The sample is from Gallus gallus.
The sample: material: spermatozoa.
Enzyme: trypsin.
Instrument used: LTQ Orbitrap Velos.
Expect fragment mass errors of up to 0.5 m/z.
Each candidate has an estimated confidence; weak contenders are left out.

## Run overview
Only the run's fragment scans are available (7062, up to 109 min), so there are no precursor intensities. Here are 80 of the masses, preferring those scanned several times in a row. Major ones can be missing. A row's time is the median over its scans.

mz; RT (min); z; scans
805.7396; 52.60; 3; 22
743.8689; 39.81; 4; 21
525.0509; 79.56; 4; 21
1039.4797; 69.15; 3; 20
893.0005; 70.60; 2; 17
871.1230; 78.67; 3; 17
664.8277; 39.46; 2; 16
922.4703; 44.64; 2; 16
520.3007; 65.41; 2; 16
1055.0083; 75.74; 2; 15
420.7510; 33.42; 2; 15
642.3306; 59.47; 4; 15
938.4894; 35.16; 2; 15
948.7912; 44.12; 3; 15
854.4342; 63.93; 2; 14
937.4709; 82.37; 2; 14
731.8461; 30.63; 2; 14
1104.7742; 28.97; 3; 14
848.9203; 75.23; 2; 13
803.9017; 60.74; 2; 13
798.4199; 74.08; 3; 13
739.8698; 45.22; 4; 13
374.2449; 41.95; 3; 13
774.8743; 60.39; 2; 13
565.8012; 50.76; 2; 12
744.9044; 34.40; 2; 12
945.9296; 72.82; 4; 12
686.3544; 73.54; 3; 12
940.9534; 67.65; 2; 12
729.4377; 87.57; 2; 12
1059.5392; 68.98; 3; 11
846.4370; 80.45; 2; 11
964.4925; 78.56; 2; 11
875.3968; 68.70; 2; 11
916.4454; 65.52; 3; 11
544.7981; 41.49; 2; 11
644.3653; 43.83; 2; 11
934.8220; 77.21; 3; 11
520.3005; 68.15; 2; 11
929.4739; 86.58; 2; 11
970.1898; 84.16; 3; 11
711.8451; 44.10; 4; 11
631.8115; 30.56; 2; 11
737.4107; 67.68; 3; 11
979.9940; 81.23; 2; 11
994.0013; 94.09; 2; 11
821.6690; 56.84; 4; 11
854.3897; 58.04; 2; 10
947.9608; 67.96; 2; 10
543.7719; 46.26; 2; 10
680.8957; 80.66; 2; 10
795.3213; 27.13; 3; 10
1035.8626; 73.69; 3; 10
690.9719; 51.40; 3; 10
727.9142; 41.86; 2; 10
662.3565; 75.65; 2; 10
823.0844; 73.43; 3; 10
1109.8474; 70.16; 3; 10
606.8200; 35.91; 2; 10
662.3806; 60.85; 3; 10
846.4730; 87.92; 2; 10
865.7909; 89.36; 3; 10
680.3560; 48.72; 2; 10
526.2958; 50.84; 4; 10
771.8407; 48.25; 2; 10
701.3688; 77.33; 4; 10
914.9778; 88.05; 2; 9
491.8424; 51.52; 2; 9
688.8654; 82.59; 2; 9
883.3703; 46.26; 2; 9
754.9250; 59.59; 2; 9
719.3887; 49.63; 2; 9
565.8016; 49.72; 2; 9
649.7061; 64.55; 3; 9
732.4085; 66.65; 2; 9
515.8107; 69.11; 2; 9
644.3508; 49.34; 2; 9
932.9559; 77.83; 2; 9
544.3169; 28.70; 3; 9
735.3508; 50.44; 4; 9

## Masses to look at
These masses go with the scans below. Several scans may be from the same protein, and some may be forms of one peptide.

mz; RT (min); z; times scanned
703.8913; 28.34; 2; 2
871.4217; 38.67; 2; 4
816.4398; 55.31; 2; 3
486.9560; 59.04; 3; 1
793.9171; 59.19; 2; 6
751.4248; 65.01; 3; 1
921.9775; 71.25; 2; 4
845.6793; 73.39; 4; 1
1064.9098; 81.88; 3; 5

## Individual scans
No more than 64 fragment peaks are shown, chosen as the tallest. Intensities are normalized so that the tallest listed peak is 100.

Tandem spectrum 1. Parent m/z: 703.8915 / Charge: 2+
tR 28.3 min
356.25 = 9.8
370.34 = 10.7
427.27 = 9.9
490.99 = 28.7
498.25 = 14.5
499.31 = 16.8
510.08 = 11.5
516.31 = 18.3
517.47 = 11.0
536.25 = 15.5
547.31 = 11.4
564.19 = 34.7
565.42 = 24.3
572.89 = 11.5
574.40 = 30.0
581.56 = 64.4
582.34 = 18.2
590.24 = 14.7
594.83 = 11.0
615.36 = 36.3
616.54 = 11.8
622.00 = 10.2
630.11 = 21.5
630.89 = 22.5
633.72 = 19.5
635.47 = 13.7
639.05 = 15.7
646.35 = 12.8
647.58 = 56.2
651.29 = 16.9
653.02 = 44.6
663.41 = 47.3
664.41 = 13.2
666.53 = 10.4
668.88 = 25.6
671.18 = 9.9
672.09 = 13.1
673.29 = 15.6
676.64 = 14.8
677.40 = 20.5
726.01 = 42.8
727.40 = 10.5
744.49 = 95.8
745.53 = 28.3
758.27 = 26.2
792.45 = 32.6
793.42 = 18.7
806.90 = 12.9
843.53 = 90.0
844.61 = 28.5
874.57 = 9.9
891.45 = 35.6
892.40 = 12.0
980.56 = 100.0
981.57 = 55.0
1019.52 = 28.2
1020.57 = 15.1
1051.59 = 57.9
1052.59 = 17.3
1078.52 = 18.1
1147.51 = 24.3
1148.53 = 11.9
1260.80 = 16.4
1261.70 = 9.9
Interpreted peaks:
516.31 → y4
615.36 → y5 +V
744.49 → y6 +E
843.53 → y7 +V
980.56 → y8 +H
490.99 → y8++
1051.59 → y9 +A
647.58 → y11++ +NQ
356.25 → b3 +LNQ
427.27 → b4 +A
564.19 → b5 +H
663.41 → b6 +V
792.45 → b7 +E
891.45 → b8 +V
1019.52 → b9 +Q
1147.51 → b10 +Q
1260.80 → b11 +L
370.34 → y3-H2O
498.25 → y4-H2O
499.31 → y4-NH3
727.40 → y6-NH3
547.31 → b5-NH3
646.35 → b6-NH3
536.25 → a5
616.54 → y5 M+1
664.41 → b6 M+1
745.53 → y6 M+1
793.42 → b7 M+1
844.61 → y7 M+1
892.40 → b8 M+1
981.57 → y8 M+1
1020.57 → b9 M+1
1052.59 → y9 M+1
1148.53 → b10 M+1
1261.70 → b11 M+1
Rank 1: LNQAHVEVQQLK
Match confidence: 0.99
Competing matches: none in contention
Source protein: Outer dense fiber protein 2 (ODF2, Q5ZKK5)

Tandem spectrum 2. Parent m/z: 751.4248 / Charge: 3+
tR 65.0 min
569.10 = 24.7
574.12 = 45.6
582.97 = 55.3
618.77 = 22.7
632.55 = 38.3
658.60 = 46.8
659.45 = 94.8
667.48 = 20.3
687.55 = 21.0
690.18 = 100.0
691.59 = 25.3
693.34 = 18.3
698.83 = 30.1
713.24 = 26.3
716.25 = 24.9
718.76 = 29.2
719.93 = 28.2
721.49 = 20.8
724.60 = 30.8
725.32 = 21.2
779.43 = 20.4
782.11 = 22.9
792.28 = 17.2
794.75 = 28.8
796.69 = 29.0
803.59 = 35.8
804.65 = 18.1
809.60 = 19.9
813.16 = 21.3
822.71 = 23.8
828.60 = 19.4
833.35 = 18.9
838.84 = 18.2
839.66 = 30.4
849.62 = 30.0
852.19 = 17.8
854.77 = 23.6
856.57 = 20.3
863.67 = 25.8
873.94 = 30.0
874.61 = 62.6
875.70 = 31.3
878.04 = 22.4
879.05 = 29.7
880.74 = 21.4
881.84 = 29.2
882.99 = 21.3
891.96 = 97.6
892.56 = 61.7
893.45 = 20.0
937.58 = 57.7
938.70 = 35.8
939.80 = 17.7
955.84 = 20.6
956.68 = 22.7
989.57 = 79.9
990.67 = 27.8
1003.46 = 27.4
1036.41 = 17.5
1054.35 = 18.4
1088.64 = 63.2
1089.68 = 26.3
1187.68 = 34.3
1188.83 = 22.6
Interpreted peaks:
803.59 → y7
874.61 → y8 +A
989.57 → y9 +D
1088.64 → y10 +V
1187.68 → y11 +V
658.60 → y12++ +K
891.96 → y16++
937.58 → b9
582.97 → b11++ +KV
632.55 → b12++ +V
690.18 → b13++ +D
782.11 → b15++ +AL
856.57 → y8-H2O
804.65 → y7 M+1
875.70 → y8 M+1
938.70 → b9 M+1
990.67 → y9 M+1
1089.68 → y10 M+1
1188.83 → y11 M+1
Rank 1: VGNAKPEIQKVVDALNSIQTK
Match confidence: 0.99
Competing matches: none in contention
Source protein: Carbonic anhydrase 2 (CA2, P07630)

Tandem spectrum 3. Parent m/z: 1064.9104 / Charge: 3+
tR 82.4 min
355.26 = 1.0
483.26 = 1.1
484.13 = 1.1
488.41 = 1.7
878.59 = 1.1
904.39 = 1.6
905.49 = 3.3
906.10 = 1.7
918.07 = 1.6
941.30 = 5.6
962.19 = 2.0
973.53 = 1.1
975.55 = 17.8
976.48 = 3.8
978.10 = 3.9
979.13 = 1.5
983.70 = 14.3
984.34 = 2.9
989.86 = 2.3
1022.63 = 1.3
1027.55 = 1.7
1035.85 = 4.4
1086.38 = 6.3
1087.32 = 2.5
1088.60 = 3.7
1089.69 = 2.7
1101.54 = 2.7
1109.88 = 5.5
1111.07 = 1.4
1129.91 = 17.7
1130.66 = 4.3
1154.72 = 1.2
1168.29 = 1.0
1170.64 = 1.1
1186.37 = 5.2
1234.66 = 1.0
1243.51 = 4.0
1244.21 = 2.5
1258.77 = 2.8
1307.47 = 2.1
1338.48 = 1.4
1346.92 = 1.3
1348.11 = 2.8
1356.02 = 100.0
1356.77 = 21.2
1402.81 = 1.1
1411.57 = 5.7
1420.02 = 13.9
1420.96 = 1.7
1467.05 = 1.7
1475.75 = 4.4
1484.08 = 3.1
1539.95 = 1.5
Interpreted peaks:
975.55 → y8
1088.60 → y9 +L
1258.77 → y11 +GI
1539.95 → y14 +PAL
905.49 → y16++ +NR
962.19 → y17++ +I
1035.85 → y18++ +F
1086.38 → y19++ +T
1129.91 → y20++ +S
1186.37 → y21++ +L
1243.51 → y22++ +N
1307.47 → y23++ +Q
1356.02 → y24++ +P
1420.02 → y25++ +Q
1484.08 → y26++ +Q
989.86 → y26+++
1109.88 → b20++
983.70 → y26-H2O+++
976.48 → y8 M+1
1089.69 → y9 M+1
Rank 1: LLQQPQNLSTFINRPALGILPPENFSER
Match confidence: 0.99
Competing matches: none in contention
Source protein: 4-aminobutyrate aminotransferase, mitochondrial (ABAT, E1C8M8)

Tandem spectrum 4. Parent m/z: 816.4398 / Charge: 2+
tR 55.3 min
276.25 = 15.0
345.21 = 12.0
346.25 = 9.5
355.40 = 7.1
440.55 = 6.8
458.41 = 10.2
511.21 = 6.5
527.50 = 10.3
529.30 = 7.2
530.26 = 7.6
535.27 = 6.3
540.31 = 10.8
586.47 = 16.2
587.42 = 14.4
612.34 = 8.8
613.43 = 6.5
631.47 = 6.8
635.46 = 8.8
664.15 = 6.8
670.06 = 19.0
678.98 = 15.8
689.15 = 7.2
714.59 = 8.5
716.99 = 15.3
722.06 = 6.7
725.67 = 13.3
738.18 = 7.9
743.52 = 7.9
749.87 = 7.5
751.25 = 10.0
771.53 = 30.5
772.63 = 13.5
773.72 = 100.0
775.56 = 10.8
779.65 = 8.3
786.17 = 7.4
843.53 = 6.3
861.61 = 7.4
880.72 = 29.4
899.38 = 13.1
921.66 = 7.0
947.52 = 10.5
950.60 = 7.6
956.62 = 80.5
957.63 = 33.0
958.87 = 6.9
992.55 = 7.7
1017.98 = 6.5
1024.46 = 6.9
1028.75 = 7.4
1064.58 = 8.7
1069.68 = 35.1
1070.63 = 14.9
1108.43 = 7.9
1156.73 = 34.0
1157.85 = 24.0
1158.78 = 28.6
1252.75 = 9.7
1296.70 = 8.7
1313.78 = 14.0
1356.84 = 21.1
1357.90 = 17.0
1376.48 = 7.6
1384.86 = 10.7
Interpreted peaks:
529.30 → y5
586.47 → y6 +G
714.59 → y7 +Q
771.53 → y8 +G
956.62 → y10 +GQ
1069.68 → y11 +L
1156.73 → y12 +S
635.46 → y13++ +I
1356.84 → y14 +S
678.98 → y14++
276.25 → b2 +FQ
861.61 → b8
1313.78 → b13
1384.86 → b14 +A
1252.75 → y13-NH3
670.06 → y14-H2O++
345.21 → b3-H2O
458.41 → b4-H2O
843.53 → b8-H2O
1296.70 → b13-NH3
772.63 → y8 M+1
957.63 → y10 M+1
1070.63 → y11 M+1
1157.85 → y12 M+1
1357.90 → y14 M+1
Rank 1: FQSISLGQGQGPIATK
Match confidence: 0.99
Competing matches: none in contention
Source protein: Dynein axonemal heavy chain 12 (DNAH12, A0A8V1ACC8)

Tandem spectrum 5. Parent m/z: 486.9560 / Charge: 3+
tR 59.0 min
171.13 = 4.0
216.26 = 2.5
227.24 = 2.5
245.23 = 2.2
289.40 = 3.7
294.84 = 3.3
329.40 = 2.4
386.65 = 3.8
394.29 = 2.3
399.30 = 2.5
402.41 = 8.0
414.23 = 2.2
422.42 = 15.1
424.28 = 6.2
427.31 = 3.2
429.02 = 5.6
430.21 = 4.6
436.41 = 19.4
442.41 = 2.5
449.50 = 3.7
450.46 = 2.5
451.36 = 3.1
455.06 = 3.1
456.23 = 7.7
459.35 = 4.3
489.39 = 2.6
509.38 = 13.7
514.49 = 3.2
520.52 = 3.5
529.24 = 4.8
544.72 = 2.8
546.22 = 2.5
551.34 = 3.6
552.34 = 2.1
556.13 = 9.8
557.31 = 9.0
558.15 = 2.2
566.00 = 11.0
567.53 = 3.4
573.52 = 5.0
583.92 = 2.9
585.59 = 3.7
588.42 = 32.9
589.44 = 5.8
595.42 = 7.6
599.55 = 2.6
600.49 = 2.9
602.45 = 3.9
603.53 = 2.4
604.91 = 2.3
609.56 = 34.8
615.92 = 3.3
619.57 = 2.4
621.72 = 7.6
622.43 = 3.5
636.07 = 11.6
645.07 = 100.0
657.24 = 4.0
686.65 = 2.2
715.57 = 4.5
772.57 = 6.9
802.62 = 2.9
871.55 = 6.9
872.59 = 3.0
Interpreted peaks:
402.41 → y4
489.39 → y5 +S
588.42 → y6 +V
802.62 → y8 +DV
509.38 → y10++ +SK
566.00 → y11++ +I
609.56 → y12++ +S
645.07 → y13++ +A
171.13 → b2 +GL
442.41 → b5 +ASI
772.57 → b8 +SKD
871.55 → b9 +V
436.41 → b9++
636.07 → y13-H2O++
589.44 → y6 M+1
872.59 → b9 M+1
Rank 1: GLASISKDVVSLAAK
Match confidence: 0.99
Competing matches: none in contention
Source protein: Acetyltransferase component of pyruvate dehydrogenase complex (DLAT, A0A8V0ZWH3)

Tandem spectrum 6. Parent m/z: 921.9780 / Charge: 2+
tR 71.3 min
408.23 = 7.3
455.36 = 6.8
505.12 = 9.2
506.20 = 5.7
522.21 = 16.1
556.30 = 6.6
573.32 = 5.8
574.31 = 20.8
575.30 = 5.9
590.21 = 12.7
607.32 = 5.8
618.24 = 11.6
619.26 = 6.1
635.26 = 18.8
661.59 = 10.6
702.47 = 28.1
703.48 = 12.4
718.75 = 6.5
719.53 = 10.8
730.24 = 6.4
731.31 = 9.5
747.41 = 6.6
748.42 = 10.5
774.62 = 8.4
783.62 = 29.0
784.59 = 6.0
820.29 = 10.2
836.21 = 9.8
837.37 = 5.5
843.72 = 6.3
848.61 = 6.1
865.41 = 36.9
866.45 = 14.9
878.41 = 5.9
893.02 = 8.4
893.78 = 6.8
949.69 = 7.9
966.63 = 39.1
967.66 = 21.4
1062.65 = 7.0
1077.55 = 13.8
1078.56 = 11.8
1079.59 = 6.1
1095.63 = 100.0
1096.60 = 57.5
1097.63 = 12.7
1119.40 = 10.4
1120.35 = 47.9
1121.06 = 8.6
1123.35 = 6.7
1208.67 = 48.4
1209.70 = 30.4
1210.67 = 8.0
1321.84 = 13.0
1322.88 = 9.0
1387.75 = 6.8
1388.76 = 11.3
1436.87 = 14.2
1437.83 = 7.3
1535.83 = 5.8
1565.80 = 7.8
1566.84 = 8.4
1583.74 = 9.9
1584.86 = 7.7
Interpreted peaks:
574.31 → y5
702.47 → y6 +K
865.41 → y7 +Y
966.63 → y8 +T
1095.63 → y9 +E
1208.67 → y10 +I
1321.84 → y11 +L
661.59 → y11++
1436.87 → y12 +D
783.62 → y13++ +E
522.21 → b4
635.26 → b5 +L
748.42 → b6 +I
1583.74 → b13
556.30 → y5-H2O
848.61 → y7-NH3
949.69 → y8-NH3
1077.55 → y9-H2O
774.62 → y13-H2O++
505.12 → b4-NH3
618.24 → b5-NH3
730.24 → b6-H2O
731.31 → b6-NH3
1566.84 → b13-NH3
607.32 → a5
575.30 → y5 M+1
619.26 → b5-NH3 M+1
703.48 → y6 M+1
866.45 → y7 M+1
967.66 → y8 M+1
1096.60 → y9 M+1
1209.70 → y10 M+1
1322.88 → y11 M+1
1437.83 → y12 M+1
1584.86 → b13 M+1
Rank 1: NYEDLIETYKSQVLK
Match confidence: 0.99
Competing matches: none in contention
Source protein: Outer dense fiber protein 2 (ODF2, Q5ZKK5)

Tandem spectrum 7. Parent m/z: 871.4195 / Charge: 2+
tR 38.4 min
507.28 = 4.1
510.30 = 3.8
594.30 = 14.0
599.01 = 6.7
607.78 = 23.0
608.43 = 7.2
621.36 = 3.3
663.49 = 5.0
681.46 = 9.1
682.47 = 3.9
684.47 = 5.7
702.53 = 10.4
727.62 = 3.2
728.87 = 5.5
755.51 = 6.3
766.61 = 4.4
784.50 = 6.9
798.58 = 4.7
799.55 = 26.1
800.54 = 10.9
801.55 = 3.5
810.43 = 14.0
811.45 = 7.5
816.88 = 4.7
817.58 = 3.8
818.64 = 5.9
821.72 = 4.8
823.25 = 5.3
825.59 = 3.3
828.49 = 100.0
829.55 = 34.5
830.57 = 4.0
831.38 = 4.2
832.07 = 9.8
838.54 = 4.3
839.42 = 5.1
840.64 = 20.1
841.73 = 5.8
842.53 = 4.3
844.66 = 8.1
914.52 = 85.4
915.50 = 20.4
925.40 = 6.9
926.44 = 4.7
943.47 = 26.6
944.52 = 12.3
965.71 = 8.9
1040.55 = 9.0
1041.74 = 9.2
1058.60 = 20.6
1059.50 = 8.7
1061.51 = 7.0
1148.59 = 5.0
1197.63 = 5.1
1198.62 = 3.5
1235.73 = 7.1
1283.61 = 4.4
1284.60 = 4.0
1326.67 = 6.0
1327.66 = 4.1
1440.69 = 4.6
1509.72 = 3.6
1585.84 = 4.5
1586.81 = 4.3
Interpreted peaks:
507.28 → y5
594.30 → y6 +S
681.46 → y7 +S
828.49 → y8 +F
943.47 → y9 +D
1058.60 → y10 +D
607.78 → y11++ +R
684.47 → b6
799.55 → b7 +D
914.52 → b8 +D
1061.51 → b9 +F
1148.59 → b10 +S
1235.73 → b11 +S
810.43 → y8-H2O
925.40 → y9-H2O
1040.55 → y10-H2O
1197.63 → y11-NH3
1326.67 → y12-NH3
510.30 → b5-H2O
682.47 → y7 M+1
800.54 → b7 M+1
829.55 → y8 M+1
915.50 → b8 M+1
944.52 → y9 M+1
1059.50 → y10 M+1
1198.62 → y11-NH3 M+1
1327.66 → y12-NH3 M+1
Rank 1: TALLERDDFSSGTSSR
Match confidence: 0.99
Competing matches: none in contention
Source protein: Glycerol-3-phosphate dehydrogenase (GPD2, F1NCA2)

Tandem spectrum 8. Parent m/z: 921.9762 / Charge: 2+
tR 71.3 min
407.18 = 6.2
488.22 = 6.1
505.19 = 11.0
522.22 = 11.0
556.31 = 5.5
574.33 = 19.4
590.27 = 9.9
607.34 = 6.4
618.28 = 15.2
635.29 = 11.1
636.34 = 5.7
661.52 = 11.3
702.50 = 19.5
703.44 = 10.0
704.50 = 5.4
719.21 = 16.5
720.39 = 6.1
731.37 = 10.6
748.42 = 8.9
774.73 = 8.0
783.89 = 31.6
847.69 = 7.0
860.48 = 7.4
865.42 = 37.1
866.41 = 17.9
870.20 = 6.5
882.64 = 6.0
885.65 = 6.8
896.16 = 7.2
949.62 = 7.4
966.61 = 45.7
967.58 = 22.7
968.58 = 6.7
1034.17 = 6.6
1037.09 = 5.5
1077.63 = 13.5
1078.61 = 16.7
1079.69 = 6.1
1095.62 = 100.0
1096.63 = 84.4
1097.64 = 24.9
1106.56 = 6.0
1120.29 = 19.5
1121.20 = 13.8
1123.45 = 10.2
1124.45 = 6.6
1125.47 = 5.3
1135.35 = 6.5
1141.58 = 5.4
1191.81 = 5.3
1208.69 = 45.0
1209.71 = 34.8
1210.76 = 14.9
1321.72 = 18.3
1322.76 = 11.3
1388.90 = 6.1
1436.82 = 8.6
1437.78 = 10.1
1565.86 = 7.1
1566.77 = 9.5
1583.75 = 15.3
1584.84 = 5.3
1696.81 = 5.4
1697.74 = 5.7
The same precursor as scan 6 and at about the same time. Shared peaks include that scan's y7, y8, y9, y10, y11, y11++, y12 and y13++.
Interpreted peaks:
574.33 → y5
702.50 → y6 +K
865.42 → y7 +Y
966.61 → y8 +T
1095.62 → y9 +E
1208.69 → y10 +I
1321.72 → y11 +L
661.52 → y11++
1436.82 → y12 +D
719.21 → y12++
1565.86 → y13 +E
783.89 → y13++
407.18 → b3 +NYE
522.22 → b4 +D
635.29 → b5 +L
748.42 → b6 +I
1141.58 → b9 +ETY
1583.75 → b13
1696.81 → b14 +L
556.31 → y5-H2O
949.62 → y8-NH3
1077.63 → y9-H2O
1078.61 → y9-NH3
1191.81 → y10-NH3
505.19 → b4-NH3
618.28 → b5-NH3
731.37 → b6-NH3
860.48 → b7-NH3
1123.45 → b9-H2O
1566.77 → b13-NH3
607.34 → a5
636.34 → b5 M+1
703.44 → y6 M+1
866.41 → y7 M+1
967.58 → y8 M+1
1079.69 → y9-NH3 M+1
1096.63 → y9 M+1
1209.71 → y10 M+1
1322.76 → y11 M+1
1584.84 → b13 M+1
1697.74 → b14 M+1
Rank 1: NYEDLIETYKSQVLK
Match confidence: 0.99
Competing matches: none in contention
Source protein: Outer dense fiber protein 2 (ODF2, Q5ZKK5)

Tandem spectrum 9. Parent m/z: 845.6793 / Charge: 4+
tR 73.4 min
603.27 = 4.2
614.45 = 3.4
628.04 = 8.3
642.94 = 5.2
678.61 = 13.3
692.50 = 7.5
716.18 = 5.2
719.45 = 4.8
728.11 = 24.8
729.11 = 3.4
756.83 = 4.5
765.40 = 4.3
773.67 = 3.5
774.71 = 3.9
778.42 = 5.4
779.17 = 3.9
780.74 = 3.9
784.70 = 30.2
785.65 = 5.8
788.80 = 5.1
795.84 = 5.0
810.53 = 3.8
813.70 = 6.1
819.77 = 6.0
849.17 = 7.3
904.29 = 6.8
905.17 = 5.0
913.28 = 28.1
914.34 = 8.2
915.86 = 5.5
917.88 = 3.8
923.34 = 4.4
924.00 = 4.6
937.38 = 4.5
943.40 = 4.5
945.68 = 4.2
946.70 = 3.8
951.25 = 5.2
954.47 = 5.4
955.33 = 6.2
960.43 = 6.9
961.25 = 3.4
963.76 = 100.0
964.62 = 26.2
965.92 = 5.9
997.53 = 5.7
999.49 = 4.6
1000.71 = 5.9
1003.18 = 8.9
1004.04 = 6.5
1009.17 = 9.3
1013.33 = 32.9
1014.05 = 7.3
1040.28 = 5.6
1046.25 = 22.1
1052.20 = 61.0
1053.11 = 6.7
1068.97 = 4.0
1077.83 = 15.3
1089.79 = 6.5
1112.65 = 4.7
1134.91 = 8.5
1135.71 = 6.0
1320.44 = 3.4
Interpreted peaks:
628.04 → y10++
784.70 → y13++ +LAE
913.28 → y15++ +QE
1013.33 → y17++ +VT
1077.83 → y18++ +E
1134.91 → y19++ +N
1009.17 → y25+++
1052.20 → y26+++ +E
999.49 → b8
1112.65 → b9 +L
678.61 → b11++ +NE
728.11 → b12++ or y12++
963.76 → y16++ or b16++
1003.18 → y25-H2O+++ or y25-NH3+++
Rank 1: LLEEQKEELNEVTQELAESEHENTLLRR
Match confidence: 0.99
Competing matches: none in contention
Source protein: Outer dense fiber protein 2 (ODF2, Q5ZKK5)

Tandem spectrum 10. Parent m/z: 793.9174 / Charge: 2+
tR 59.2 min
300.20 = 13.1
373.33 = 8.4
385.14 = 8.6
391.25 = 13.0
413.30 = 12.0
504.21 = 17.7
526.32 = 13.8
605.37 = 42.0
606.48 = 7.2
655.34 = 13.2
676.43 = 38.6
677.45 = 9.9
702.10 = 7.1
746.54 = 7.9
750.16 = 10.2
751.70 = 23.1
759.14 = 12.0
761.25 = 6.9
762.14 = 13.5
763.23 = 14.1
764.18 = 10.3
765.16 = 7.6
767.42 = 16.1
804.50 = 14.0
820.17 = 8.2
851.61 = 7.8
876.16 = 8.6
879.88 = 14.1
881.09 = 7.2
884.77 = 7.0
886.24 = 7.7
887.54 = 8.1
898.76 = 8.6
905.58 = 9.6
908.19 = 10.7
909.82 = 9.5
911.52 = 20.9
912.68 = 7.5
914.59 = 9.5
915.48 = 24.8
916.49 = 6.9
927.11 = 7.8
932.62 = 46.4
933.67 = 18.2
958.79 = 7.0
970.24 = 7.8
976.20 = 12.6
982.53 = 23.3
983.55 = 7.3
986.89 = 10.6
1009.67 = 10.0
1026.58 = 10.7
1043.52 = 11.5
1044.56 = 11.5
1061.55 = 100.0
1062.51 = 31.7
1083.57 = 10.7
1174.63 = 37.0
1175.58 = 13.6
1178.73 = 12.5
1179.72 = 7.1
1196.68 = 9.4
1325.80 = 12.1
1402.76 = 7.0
Interpreted peaks:
391.25 → y3 +EDK
504.21 → y4 +L
605.37 → y5 +T
676.43 → y6 +A
804.50 → y7 +Q
932.62 → y8 +Q
1061.55 → y9 +E
1174.63 → y10 +L
1402.76 → y12 +DL
702.10 → y12++
300.20 → b3 +IAD
413.30 → b4 +L
526.32 → b5 +L
655.34 → b6 +E
911.52 → b8 +QQ
982.53 → b9 +A
1083.57 → b10 +T
1196.68 → b11 +L
1325.80 → b12 +E
915.48 → y8-NH3
1043.52 → y9-H2O
1044.56 → y9-NH3
1178.73 → b11-H2O
606.48 → y5 M+1
677.45 → y6 M+1
912.68 → b8 M+1
916.49 → y8-NH3 M+1
933.67 → y8 M+1
983.55 → b9 M+1
1062.51 → y9 M+1
1175.58 → y10 M+1
Rank 1: IADLLEQQATLEDK
Match confidence: 0.99
Competing matches: none in contention
Source protein: Outer dense fiber protein 2 (ODF2, Q5ZKK5)

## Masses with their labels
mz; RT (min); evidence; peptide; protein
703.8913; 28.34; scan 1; LNQAHVEVQQLK; ODF2
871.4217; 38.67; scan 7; TALLERDDFSSGTSSR; GPD2
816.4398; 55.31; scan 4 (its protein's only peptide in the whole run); FQSISLGQGQGPIATK; DNAH12 (rests on one peptide)
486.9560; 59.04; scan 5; GLASISKDVVSLAAK; DLAT
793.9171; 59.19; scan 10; IADLLEQQATLEDK; ODF2
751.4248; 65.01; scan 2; VGNAKPEIQKVVDALNSIQTK; CA2
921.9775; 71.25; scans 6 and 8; NYEDLIETYKSQVLK; ODF2
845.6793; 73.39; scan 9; LLEEQKEELNEVTQELAESEHENTLLRR; ODF2
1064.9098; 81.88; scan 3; LLQQPQNLSTFINRPALGILPPENFSER; ABAT

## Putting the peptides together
- Scans 1, 6, 8, 9 and 10: 4 peptides of Outer dense fiber protein 2 (ODF2, Q5ZKK5). These scans cover residues 151-178, 467-480, 520-531 and 536-550 of its 822 residues.